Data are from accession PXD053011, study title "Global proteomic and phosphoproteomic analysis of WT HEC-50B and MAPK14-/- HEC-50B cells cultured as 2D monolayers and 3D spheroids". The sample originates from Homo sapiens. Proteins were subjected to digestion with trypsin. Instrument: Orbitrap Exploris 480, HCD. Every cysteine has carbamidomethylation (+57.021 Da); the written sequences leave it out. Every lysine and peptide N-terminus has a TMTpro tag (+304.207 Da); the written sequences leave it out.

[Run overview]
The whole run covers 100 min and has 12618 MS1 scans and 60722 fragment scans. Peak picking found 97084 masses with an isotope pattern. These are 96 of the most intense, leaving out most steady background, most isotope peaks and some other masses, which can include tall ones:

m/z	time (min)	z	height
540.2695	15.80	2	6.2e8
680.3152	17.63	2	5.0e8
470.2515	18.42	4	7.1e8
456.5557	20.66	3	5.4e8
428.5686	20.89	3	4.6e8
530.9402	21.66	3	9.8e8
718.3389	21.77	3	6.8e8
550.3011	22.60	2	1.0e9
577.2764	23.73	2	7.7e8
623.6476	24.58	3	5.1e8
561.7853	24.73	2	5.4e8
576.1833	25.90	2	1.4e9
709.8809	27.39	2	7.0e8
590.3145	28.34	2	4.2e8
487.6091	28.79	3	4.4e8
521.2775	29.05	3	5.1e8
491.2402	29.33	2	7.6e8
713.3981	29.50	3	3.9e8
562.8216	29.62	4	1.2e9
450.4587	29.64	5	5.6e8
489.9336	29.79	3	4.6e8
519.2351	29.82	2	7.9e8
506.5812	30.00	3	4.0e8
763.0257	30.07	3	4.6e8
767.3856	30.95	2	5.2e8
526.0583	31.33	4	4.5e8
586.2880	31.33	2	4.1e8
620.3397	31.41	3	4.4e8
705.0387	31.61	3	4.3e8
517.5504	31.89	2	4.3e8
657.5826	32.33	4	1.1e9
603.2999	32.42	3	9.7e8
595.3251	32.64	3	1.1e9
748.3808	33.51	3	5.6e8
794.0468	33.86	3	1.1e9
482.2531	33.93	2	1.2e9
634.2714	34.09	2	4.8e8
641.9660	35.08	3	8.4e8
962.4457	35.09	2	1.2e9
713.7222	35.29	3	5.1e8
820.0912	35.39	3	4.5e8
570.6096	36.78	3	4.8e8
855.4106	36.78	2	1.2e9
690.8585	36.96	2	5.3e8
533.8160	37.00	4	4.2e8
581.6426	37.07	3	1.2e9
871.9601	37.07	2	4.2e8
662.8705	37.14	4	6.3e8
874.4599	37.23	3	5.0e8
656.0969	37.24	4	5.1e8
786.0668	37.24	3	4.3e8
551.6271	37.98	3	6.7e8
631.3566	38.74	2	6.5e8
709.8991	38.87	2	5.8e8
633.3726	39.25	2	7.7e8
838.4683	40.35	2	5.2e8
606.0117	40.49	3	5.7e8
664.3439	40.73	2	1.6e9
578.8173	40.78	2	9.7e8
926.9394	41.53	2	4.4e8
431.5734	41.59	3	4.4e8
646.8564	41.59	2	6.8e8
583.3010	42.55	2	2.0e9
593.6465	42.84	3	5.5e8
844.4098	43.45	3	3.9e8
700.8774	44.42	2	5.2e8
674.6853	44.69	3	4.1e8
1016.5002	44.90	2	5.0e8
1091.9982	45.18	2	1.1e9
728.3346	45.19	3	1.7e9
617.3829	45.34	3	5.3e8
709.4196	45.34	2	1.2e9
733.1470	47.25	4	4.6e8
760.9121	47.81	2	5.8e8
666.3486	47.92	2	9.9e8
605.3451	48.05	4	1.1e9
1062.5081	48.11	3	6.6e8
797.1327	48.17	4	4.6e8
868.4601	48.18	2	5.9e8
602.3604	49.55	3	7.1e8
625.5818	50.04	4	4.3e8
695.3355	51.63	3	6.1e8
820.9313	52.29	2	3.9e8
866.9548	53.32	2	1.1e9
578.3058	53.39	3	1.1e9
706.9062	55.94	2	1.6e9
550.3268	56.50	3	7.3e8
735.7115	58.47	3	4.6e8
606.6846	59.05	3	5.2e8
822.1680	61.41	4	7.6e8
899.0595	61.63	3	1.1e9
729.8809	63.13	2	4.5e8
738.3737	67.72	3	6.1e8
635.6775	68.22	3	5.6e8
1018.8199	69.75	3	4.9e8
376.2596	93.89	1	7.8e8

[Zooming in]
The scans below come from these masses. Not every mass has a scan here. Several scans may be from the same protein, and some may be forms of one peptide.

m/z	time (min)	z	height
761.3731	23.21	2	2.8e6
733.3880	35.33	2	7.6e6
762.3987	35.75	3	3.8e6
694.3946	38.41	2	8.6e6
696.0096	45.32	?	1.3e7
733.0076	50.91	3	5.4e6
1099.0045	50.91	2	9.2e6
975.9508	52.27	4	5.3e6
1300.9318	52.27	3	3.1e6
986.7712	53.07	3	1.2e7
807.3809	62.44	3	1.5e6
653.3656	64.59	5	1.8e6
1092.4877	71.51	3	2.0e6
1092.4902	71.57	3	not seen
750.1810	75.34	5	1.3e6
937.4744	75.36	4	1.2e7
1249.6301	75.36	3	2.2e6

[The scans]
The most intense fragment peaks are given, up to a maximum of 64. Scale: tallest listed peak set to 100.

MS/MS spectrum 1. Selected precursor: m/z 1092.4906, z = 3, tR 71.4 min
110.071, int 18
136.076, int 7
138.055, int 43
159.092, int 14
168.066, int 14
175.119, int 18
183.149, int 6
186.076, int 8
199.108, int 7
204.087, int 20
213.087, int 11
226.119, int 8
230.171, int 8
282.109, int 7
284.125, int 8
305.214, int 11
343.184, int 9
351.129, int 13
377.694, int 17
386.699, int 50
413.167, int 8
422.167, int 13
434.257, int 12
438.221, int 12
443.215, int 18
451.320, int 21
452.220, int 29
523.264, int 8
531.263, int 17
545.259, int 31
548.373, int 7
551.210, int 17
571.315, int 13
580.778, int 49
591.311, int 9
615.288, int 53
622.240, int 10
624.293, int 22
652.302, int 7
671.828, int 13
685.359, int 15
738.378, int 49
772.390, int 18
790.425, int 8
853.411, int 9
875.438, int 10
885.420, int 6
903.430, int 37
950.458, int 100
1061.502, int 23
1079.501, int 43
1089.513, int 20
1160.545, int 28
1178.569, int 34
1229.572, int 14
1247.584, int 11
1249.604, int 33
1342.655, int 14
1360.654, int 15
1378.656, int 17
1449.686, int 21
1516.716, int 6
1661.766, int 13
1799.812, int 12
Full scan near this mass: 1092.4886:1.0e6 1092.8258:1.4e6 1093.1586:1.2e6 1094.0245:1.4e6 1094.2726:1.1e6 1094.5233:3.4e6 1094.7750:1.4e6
Peak labels: y1 +R at 175.119, y5 at 591.311, y6 +F at 738.378, y7 +D at 853.411, y8 +P at 950.458, y9 +E at 1079.501, y10 +V at 1178.569, y11 +A at 1249.604, y12 +E at 1378.656, y13 +A at 1449.686, y15 +PD at 1661.766, b1 +E at 434.257, b2 +H at 571.315, b3 +N at 685.359, b3^2 at 343.184, b4 +S at 772.390, b4^2 at 386.699, b5 +M at 903.430, b5^2 at 452.220, b6 +W at 1089.513, b6^2 at 545.259, b7 +A at 1160.545, b7^2 at 580.778, b8 +S at 1247.584, b8^2 at 624.293, b9 +L at 1360.654, b4-18^2 at 377.694, b5-18 at 885.420, b5-18^2 at 443.215, b8-18 at 1229.572, b8-18^2 at 615.288, b9-18 at 1342.655, b9-18^2 at 671.828, b11-98 at 1516.716, a5 at 875.438, internal-PD at 213.087, internal-PDA at 284.125, internal-PDAE at 413.167, immonium H at 110.071, immonium W at 159.092, intact tag at 305.214
Best hit: EHNSMWASLSS[Phospho]PDAEAVEPDFSSIER
How sure: 0.85
Also possible: EHNSMWASLS[Phospho]SPDAEAVEPDFSSIER, probability 0.10
Too few site-determining ions to place the modification firmly.
Protein: Inverted formin-2 (INF2, Q27J81)

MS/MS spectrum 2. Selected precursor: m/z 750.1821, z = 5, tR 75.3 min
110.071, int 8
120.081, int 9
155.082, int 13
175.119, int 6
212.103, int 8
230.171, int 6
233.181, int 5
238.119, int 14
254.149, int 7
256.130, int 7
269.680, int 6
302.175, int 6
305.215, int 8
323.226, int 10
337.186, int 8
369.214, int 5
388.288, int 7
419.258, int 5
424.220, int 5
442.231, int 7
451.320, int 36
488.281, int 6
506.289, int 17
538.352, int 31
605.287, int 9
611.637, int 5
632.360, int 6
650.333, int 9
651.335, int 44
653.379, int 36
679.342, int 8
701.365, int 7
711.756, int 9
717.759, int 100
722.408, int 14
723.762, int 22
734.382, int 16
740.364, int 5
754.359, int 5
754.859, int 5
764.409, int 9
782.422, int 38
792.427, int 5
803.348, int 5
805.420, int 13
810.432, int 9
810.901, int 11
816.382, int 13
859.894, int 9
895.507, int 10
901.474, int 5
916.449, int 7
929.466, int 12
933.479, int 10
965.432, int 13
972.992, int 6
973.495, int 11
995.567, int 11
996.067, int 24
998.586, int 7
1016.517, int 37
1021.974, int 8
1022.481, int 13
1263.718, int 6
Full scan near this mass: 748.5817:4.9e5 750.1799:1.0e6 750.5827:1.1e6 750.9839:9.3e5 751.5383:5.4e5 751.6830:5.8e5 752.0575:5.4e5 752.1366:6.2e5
Peak labels: y1 +K at 451.320, y2 +S at 538.352, y2^2 at 269.680, y3 +D at 653.379, y4 +E at 782.422, y5 +I at 895.507, y9 at 1263.718, y9^2 at 632.360, b1 +N at 419.258, b2 +S at 506.289, b4 +PM at 734.382, b5 +A at 805.420, b6 +Q at 933.479, b11^2 at 803.348, b12^2 +L at 859.894, b14^2 +PN at 965.432, b15^2 +I at 1021.974, y4-18 at 764.409, b2-18 at 488.281, b6-17 at 916.449, b7-98 at 1016.517, b11-98^2 at 754.359, b12-98^2 at 810.901, b15-98^2 at 972.992, internal-PG at 155.082, internal-PN at 212.103, internal-PGT-18 at 238.119, internal-PGV at 254.149, internal-PGT at 256.130, internal-PGTL at 369.214, internal-PGVTS at 442.231, internal-PPCHL at 605.287, immonium H at 110.071, intact tag at 305.215, b11-98^2 13C at 754.859, b15-98^2 13C at 973.495, b15^2 13C at 1022.481
Best hit: NSPMAQT[Phospho]PPCHLPNIPGVTSPGTLIEDSK
How sure: 0.99
Protein: Eukaryotic translation initiation factor 4E-binding protein 2 (EIF4EBP2, Q13542)

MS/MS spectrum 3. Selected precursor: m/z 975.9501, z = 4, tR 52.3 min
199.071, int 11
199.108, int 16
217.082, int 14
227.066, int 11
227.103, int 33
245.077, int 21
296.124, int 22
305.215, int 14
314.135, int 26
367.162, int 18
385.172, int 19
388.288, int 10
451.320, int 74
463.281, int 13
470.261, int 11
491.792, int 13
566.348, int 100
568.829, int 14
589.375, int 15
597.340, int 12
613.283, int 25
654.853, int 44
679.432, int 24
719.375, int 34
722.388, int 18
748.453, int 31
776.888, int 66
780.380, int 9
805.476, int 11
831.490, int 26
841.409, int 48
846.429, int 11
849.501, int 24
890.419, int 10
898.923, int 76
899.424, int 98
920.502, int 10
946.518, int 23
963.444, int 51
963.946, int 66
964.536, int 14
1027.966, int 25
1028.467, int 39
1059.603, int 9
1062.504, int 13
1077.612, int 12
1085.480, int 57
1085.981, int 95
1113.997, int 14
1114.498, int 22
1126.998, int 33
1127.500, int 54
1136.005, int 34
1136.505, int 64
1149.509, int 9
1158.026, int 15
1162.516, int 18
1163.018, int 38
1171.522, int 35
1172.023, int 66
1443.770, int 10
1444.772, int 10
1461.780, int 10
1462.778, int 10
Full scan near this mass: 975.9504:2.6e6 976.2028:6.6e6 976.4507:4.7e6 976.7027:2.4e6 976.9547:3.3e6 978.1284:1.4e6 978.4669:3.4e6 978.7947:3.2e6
Peak labels: y1 +K at 451.320, y2 +D at 566.348, y3 +L at 679.432, y4 +S[Phospho] at 846.429, y6 +DT at 1062.504, y11^2 at 780.380, b3 +GAR at 589.375, b7^2 at 463.281, b8^2 +G at 491.792, b10^2 +PG at 568.829, b11^2 +G at 597.340, b12^2 +D at 654.853, b13^2 +E at 719.375, b14^2 +D at 776.888, b15^2 +E at 841.409, b16^2 +D at 898.923, b17^2 +E at 963.444, b18^2 +E at 1027.966, b19^2 +D at 1085.480, b20^2 +T at 1136.005, b21^2 +A at 1171.522, y4-98 at 748.453, y5-98 at 849.501, y6-98 at 964.536, y7-98 at 1077.612, y11-98 at 1461.780, b20-18^2 at 1126.998, b20-17^2 at 1127.500, b21-18^2 at 1162.516, b21-17^2 at 1163.018, internal-DT-18 at 199.071, internal-PE-28 at 199.108, internal-DT at 217.082, internal-DE-18 at 227.066, internal-PE at 227.103, internal-DE at 245.077, internal-PES-18 at 296.124, internal-PES at 314.135, internal-DTAP at 385.172, internal-PESALD at 613.283, intact tag at 305.215, b16^2 13C at 899.424, b17^2 13C at 963.946, b18^2 13C at 1028.467, b19^2 13C at 1085.981, b20^2 13C at 1136.505, b21^2 13C at 1172.023, y11-98 13C at 1462.778
Best hit: GARPPAAGPGGDEDEDEEDTAPESALDTS[Phospho]LDK
How sure: 0.98
Protein: Inverted formin-2 (INF2, Q27J81)

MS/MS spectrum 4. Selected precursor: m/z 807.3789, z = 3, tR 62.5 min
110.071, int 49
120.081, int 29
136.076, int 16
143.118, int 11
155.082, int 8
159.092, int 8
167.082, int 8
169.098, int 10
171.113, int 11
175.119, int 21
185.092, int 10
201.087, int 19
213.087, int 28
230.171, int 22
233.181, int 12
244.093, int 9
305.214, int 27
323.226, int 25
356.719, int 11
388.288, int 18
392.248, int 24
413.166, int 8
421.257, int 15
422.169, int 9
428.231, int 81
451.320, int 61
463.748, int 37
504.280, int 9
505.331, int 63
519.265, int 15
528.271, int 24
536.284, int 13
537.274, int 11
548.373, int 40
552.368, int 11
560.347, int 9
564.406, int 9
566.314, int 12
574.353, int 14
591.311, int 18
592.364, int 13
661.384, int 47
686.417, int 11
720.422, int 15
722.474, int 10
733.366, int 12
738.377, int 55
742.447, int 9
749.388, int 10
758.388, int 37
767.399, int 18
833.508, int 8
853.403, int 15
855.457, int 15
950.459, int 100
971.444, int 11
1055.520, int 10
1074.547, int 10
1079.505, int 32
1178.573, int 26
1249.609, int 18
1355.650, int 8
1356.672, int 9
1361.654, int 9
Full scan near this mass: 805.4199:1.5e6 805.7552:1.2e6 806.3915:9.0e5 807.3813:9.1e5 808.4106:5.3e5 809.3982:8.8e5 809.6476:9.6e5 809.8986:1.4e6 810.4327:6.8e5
Against scan 1, this peptide measures about 855.34 Da lighter. Shared peaks include scan 1's y1, y5, y6, y7, y8, y9, y10 and y11. Moved by the same mass: that scan's b8 to 392.248 (b1 here), b9 to 505.331 (b2 here).
Peak labels: y1 +R at 175.119, y4 +SIE at 504.280, y5 +S at 591.311, y6 +F at 738.377, y7 +D at 853.403, y8 +P at 950.459, y9 +E at 1079.505, y10 +V at 1178.573, y11 +A at 1249.609, b1 +S at 392.248, b2 +L at 505.331, b3 +S at 592.364, b6 +S[Phospho]PD at 971.444, b3-18 at 574.353, b4-98 at 661.384, internal-PDAE at 413.166, immonium F at 120.081, intact tag at 305.214
Best hit: SLSS[Phospho]PDAEAVEPDFSSIER
How sure: 0.98
Protein: Inverted formin-2 (INF2, Q27J81)

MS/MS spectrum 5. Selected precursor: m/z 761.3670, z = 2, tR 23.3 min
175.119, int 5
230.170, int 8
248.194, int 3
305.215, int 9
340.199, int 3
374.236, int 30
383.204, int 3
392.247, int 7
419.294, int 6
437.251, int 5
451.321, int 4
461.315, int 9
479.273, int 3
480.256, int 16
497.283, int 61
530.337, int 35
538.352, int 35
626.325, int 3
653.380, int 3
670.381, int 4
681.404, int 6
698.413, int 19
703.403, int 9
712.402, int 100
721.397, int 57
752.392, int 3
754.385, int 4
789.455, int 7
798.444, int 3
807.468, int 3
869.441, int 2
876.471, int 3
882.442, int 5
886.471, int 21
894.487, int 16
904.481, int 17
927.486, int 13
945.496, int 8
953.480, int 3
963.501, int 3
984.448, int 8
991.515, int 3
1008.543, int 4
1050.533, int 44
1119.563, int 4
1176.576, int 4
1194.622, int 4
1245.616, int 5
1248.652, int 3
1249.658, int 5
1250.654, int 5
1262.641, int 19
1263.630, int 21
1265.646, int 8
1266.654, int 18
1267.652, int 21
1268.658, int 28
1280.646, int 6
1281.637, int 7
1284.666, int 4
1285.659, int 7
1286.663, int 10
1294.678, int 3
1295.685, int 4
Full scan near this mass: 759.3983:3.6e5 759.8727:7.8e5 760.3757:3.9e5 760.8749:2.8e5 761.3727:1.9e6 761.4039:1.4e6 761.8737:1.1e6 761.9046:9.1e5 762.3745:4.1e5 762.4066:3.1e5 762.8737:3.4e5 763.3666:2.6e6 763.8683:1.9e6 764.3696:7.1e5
Peak labels: y1 +R at 175.119, y4 +PPQ at 497.283, y5 +E at 626.325, y6 +Q at 754.385, y7 +Q at 882.442, y8 +A at 953.480, y9 +P at 1050.533, y3-17 at 383.204, y4-18 at 479.273, y4-17 at 480.256, b4-98 at 670.381, b5-98 at 798.444, b6-98 at 927.486, b9-98 at 1249.658, intact tag at 305.215, b9-98 13C at 1250.654
Best hit: S[Phospho]PAQQEPPQR
How sure: 0.90
Protein: AF4/FMR2 family member 1 (AFF1, P51825)

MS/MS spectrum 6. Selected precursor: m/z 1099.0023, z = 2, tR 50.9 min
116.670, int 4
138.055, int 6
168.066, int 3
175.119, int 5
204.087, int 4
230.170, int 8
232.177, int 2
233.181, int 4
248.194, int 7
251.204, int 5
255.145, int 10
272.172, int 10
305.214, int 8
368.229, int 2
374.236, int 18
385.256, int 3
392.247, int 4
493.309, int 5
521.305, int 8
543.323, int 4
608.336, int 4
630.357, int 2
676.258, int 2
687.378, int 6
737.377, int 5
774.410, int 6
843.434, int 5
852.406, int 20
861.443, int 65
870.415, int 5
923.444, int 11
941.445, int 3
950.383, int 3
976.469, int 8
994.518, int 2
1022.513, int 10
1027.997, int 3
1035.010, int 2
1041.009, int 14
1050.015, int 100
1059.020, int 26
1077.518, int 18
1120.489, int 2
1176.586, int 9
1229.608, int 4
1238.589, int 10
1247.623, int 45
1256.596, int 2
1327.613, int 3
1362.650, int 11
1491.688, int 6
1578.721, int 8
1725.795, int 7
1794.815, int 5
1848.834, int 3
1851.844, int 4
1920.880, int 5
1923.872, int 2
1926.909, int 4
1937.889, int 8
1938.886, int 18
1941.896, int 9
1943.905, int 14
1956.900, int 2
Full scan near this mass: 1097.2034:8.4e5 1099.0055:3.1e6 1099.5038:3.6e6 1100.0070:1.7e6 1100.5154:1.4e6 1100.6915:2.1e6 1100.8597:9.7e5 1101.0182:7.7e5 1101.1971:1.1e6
Peak labels: y1 +R at 175.119, y2 +P at 272.172, y3 +L at 385.256, y5 +GT at 543.323, y6 +S at 630.357, y7 +G at 687.378, y8 +S at 774.410, y9 +S at 861.443, y10 +D at 976.469, y11 +T at 1077.518, y12 +V at 1176.586, y13 +A at 1247.623, y14 +D at 1362.650, y15 +E at 1491.688, y16 +S at 1578.721, y17 +F at 1725.795, b5 at 950.383, b7 +AV at 1120.489, y2-17 at 255.145, y3-17 at 368.229, y9-18 at 843.434, y13-18 at 1229.608, b2-98 at 521.305, b3-98 at 608.336, b4-98 at 737.377, b5-98 at 852.406, b6-98 at 923.444, b7-98 at 1022.513, b9-98 at 1238.589, precursor-98^2 at 1050.015, intact tag at 305.214
Best hit: S[Phospho]FSEDAVTDSSGSGTLPR
How sure: 0.98
Protein: Inverted formin-2 (INF2, Q27J81)

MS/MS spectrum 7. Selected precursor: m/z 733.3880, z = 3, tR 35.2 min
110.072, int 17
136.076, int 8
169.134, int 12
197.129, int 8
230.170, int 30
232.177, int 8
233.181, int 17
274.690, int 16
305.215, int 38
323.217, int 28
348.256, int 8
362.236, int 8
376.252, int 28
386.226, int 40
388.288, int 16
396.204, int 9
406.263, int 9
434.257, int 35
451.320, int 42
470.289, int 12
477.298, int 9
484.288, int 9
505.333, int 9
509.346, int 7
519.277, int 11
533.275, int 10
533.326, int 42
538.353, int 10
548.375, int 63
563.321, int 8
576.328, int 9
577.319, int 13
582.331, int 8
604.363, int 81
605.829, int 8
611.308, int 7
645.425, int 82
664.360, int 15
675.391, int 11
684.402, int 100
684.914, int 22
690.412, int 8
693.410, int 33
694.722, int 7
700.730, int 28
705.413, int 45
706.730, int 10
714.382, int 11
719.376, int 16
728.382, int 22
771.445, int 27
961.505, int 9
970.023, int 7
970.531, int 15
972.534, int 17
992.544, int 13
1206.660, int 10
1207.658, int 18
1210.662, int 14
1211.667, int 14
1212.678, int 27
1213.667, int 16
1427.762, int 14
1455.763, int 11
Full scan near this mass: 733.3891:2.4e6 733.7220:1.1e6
Peak labels: y1 +K at 451.320, y2 +P at 548.375, y2^2 at 274.690, y3 +P at 645.425, y3^2 at 323.217, b7^2 at 533.275, b5-98 at 771.445, b5-98^2 at 386.226, b7-98^2 at 484.288, b9-98^2 at 577.319, b10-98 at 1210.662, b10-98^2 at 605.829, b13-98 at 1455.763, b13-98^2 at 728.382, precursor-98^3 at 700.730, intact tag at 305.215, b10-98 13C at 1211.667
Best hit: RS[Phospho]PGSPVGEGTGSPPK
How sure: 0.75
Also possible: RSPGS[Phospho]PVGEGTGSPPK, probability 0.20
Too few site-determining ions to place the modification firmly.
Protein: Alpha-adducin (ADD1, P35611)

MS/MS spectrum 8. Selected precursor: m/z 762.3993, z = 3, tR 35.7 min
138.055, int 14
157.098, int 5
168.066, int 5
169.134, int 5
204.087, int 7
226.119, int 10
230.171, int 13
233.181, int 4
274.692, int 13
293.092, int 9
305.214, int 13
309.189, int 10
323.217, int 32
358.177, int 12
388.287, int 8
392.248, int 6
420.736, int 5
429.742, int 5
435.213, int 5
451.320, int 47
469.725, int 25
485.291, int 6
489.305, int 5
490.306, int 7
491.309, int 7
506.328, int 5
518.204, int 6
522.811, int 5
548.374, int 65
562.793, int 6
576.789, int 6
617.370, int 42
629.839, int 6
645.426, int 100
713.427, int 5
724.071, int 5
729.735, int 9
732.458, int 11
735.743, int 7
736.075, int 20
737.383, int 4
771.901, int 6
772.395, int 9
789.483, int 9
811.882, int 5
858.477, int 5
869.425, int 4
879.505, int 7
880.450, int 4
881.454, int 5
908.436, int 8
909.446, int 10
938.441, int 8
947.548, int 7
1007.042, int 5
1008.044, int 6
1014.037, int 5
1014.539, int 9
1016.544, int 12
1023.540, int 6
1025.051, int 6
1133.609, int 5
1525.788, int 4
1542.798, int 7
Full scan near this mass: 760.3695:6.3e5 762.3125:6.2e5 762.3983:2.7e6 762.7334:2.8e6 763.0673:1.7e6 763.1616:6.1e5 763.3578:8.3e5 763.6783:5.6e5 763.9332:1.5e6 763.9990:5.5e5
Peak labels: y1 +K at 451.320, y2 +P at 548.374, y2^2 at 274.692, y3 +P at 645.426, y3^2 at 323.217, y4 +S at 732.458, y5 +G at 789.483, y7 +GT at 947.548, y9 +GE at 1133.609, b1 +S at 392.248, b3^2 +RS[Phospho] at 358.177, b5 +PG at 869.425, b5^2 at 435.213, b8^2 +SPV at 576.789, b3-98 at 617.370, b3-98^2 at 309.189, b6-98 at 858.477, b6-18 at 938.441, b6-98^2 at 429.742, b6-18^2 at 469.725, b14-98 at 1542.798, b14-98^2 at 771.901, b14-18^2 at 811.882, precursor-98^3 at 729.735, internal-VG at 157.098, intact tag at 305.214
Best hit: SRS[Phospho]PGSPVGEGTGSPPK
How sure: 0.98
Protein: Alpha-adducin (ADD1, P35611)

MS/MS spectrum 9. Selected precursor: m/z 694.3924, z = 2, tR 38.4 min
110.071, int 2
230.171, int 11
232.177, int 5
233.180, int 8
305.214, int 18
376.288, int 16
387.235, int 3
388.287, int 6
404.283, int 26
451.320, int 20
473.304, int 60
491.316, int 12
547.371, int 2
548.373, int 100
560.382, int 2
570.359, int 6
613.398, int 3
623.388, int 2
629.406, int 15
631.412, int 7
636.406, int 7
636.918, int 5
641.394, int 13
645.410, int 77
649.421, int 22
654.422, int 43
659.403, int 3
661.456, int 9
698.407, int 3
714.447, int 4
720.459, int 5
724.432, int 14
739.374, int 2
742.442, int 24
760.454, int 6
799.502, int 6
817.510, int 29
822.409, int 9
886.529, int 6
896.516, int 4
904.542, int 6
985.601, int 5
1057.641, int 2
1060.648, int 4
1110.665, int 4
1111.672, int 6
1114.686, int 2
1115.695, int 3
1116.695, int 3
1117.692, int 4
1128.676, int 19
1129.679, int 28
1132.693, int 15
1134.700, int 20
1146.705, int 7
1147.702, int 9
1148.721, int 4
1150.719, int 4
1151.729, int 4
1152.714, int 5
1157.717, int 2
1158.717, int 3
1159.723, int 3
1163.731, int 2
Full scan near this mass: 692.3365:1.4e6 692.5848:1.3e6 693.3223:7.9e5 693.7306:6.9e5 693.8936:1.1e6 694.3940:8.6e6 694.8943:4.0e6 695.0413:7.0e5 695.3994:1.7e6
Peak labels: y1 +K at 451.320, y2 +P at 548.373, y3 +T at 649.421, y4 +A at 720.459, y5 +P at 817.510, b1 +V at 404.283, b4 +S[Phospho]PA at 739.374, y3-18 at 631.412, y5-18 at 799.502, y6-98 at 886.529, b2-98 at 473.304, b3-98 at 570.359, b4-98 at 641.394, b5-98 at 742.442, b5-18 at 822.409, a1 at 376.288, precursor-98^2 at 645.410, intact tag at 305.214
Best hit: VS[Phospho]PATPK
How sure: 0.90
Protein: Probable fibrosin-1 (FBRS, Q9HAH7)

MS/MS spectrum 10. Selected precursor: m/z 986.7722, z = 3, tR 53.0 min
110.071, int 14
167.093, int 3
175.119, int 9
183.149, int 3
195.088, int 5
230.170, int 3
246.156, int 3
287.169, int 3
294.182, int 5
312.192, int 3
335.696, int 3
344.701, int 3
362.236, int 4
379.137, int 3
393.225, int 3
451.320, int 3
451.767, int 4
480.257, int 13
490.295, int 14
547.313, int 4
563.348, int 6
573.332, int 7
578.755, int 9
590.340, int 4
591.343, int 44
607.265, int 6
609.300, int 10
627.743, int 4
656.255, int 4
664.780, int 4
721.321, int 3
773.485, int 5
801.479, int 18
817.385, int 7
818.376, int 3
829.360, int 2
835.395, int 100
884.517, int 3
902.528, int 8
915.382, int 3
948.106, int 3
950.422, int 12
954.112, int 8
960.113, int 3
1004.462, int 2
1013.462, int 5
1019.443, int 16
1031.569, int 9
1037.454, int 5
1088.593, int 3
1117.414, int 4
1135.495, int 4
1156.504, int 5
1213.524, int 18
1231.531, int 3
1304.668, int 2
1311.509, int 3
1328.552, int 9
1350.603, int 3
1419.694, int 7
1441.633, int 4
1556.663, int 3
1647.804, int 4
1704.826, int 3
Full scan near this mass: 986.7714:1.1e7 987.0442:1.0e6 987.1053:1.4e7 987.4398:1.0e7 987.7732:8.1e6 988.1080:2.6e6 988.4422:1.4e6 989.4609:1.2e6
Peak labels: y1 +R at 175.119, y2 +A at 246.156, y3 +F at 393.225, y4 +S at 480.257, y5 +E at 609.300, y7 +PE at 835.395, y8 +D at 950.422, y9 +S[Phospho] at 1117.414, y10^2 +H at 627.743, y11 +G at 1311.509, y11^2 at 656.255, b1 +G at 362.236, b2 +Q at 490.295, b3 +T at 591.343, b5 +PL at 801.479, b6 +T at 902.528, b7 +E at 1031.569, b8 +G at 1088.593, b10 +SE at 1304.668, b11 +D at 1419.694, b13 +LD at 1647.804, b14 +G at 1704.826, y6-17 at 721.321, y7-18 at 817.385, y7-17 at 818.376, y9-98 at 1019.443, y10-98 at 1156.504, y10-98^2 at 578.755, y11-98 at 1213.524, y11-98^2 at 607.265, y12-98 at 1328.552, y12-98^2 at 664.780, y13-98 at 1441.633, y14-98 at 1556.663, y17-98^2 at 915.382, y21-98^2 at 1135.495, b3-18 at 573.332, b6-18 at 884.517, b17-98^2 at 1013.462, a3 at 563.348, a5 at 773.485, precursor-98^3 at 954.112, internal-GH-28 at 167.093, internal-GH at 195.088, internal-TPL-18 at 294.182, internal-TPL at 312.192, immonium H at 110.071
Best hit: GQTPLTEGSEDLDGHS[Phospho]DPEESFAR
How sure: 0.99
Protein: Reticulophagy regulator 3 (RETREG3, Q86VR2)

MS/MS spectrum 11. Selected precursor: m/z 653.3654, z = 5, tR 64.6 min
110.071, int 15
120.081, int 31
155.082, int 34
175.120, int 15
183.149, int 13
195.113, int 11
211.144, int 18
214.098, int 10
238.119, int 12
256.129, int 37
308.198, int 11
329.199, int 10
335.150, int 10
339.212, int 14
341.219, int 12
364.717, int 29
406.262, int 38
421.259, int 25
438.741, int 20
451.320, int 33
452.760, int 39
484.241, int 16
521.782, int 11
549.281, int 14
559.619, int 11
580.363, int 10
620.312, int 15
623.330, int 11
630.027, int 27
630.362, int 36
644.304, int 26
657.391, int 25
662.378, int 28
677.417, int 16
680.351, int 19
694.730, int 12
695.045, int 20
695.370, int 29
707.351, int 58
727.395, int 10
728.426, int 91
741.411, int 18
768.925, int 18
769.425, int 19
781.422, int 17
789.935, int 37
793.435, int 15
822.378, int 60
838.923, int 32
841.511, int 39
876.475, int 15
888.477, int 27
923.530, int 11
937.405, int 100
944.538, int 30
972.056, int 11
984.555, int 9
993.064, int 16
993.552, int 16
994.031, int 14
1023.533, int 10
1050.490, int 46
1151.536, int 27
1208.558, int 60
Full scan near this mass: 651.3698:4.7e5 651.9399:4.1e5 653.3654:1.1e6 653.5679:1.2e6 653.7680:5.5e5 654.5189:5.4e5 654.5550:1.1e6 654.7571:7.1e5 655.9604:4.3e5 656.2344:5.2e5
Peak labels: y1 +R at 175.120, y9^2 at 452.760, y16^2 at 838.923, y16^3 at 559.619, y20^3 at 695.045, y21^3 +P at 727.395, b1 +T at 406.262, b4 +PPG at 657.391, b5 +A at 728.426, b6 +L at 841.511, y15-98^2 at 741.411, y16-98^2 at 789.935, y19-98^2 at 944.538, y20-98^2 at 993.064, internal-PPL at 308.198
Best hit: TPPGALLGAPPPLVPAPRPSS[Phospho]PPRGPGPAR picked at isotope +1
How sure: 0.75
Also possible: TPPGALLGAPPPLVPAPRPS[Phospho]SPPRGPGPAR picked at isotope +1, probability 0.10
Too few site-determining ions to place the modification firmly.
Protein: Probable fibrosin-1 (FBRS, Q9HAH7)

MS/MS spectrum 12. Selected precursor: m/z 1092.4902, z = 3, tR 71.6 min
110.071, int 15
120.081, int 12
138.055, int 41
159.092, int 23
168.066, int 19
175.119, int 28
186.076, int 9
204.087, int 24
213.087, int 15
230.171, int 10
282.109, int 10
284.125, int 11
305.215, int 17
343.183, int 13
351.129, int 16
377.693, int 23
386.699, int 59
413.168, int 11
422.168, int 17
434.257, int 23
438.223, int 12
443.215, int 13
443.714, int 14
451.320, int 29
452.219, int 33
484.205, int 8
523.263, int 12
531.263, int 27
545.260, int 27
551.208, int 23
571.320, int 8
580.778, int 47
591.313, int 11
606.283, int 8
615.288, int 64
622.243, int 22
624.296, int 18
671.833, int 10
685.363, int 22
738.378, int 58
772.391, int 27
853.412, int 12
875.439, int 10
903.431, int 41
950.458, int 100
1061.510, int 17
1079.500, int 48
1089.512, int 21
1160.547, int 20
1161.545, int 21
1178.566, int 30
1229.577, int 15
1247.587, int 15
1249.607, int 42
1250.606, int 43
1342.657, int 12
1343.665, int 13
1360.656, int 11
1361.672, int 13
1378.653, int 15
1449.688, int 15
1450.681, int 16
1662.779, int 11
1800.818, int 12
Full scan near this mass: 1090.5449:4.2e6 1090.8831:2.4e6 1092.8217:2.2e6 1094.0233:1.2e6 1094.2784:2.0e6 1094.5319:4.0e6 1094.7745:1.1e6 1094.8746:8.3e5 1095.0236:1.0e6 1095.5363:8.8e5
The same precursor as scan 1 and at about the same time. Recurring here: scan 1's y6, y7, y8, y9, y10, y11, y12 and y13.
Peak labels: y1 +R at 175.119, y5 at 591.313, y6 +F at 738.378, y7 +D at 853.412, y8 +P at 950.458, y9 +E at 1079.500, y10 +V at 1178.566, y11 +A at 1249.607, y12 +E at 1378.653, y13 +A at 1449.688, b1 +E at 434.257, b2 +H at 571.320, b3 +N at 685.363, b3^2 at 343.183, b4 +S at 772.391, b4^2 at 386.699, b5 +M at 903.431, b5^2 at 452.219, b6 +W at 1089.512, b6^2 at 545.260, b7 +A at 1160.547, b7^2 at 580.778, b8 +S at 1247.587, b8^2 at 624.296, b9 +L at 1360.656, y10-17 at 1161.545, b4-18^2 at 377.693, b5-18^2 at 443.215, b8-18 at 1229.577, b8-18^2 at 615.288, b9-18 at 1342.657, b9-18^2 at 671.833, a5 at 875.439, a6 at 1061.510, internal-PD at 213.087, internal-PDA at 284.125, internal-PDAE at 413.168, internal-PDAEA at 484.205, immonium H at 110.071, immonium F at 120.081, immonium W at 159.092, intact tag at 305.215, b5-18^2 13C at 443.714, y11 13C at 1250.606, b9-18 13C at 1343.665, y13 13C at 1450.681
Best hit: EHNSMWASLSS[Phospho]PDAEAVEPDFSSIER
How sure: 0.70
Also possible: EHNSMWASLS[Phospho]SPDAEAVEPDFSSIER, probability 0.20
Too few site-determining ions to place the modification firmly.
Protein: Inverted formin-2 (INF2, Q27J81)

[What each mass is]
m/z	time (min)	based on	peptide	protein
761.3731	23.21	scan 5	S[Phospho]PAQQEPPQR	AFF1
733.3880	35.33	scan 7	RS[Phospho]PGSPVGEGTGSPPK (site uncertain)	ADD1
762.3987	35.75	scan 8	SRS[Phospho]PGSPVGEGTGSPPK	ADD1
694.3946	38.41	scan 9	VS[Phospho]PATPK	FBRS
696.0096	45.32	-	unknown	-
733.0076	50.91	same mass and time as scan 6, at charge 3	S[Phospho]FSEDAVTDSSGSGTLPR	INF2
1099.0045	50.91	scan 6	S[Phospho]FSEDAVTDSSGSGTLPR	INF2
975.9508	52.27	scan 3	GARPPAAGPGGDEDEDEEDTAPESALDTS[Phospho]LDK	INF2
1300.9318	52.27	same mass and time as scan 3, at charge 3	GARPPAAGPGGDEDEDEEDTAPESALDTS[Phospho]LDK	INF2
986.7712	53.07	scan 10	GQTPLTEGSEDLDGHS[Phospho]DPEESFAR	RETREG3
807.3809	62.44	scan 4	SLSS[Phospho]PDAEAVEPDFSSIER	INF2
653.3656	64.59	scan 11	TPPGALLGAPPPLVPAPRPSS[Phospho]PPRGPGPAR picked at isotope +1 (site uncertain)	FBRS
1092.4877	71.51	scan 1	EHNSMWASLSS[Phospho]PDAEAVEPDFSSIER (site uncertain)	INF2
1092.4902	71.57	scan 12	EHNSMWASLSS[Phospho]PDAEAVEPDFSSIER (site uncertain)	INF2
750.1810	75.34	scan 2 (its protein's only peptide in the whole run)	NSPMAQT[Phospho]PPCHLPNIPGVTSPGTLIEDSK	EIF4EBP2 (rests on one peptide)
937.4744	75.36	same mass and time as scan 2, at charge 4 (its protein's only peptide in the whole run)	NSPMAQT[Phospho]PPCHLPNIPGVTSPGTLIEDSK	EIF4EBP2 (rests on one peptide)
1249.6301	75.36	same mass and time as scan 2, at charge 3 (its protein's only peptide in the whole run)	NSPMAQT[Phospho]PPCHLPNIPGVTSPGTLIEDSK	EIF4EBP2 (rests on one peptide)

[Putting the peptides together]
- Scans 1, 3, 4, 6 and 12: 4 peptides of Inverted formin-2 (INF2, Q27J81). These scans cover residues 579-604 and 1160-1209 of its 1249 residues.
- Scans 7 and 8: 2 peptides of Alpha-adducin (ADD1, P35611). These scans cover residues 353-369 of its 737 residues.
- Scans 9 and 11: 2 peptides of Probable fibrosin-1 (FBRS, Q9HAH7). These scans cover residues 280-286 and 428-457 of its 460 residues.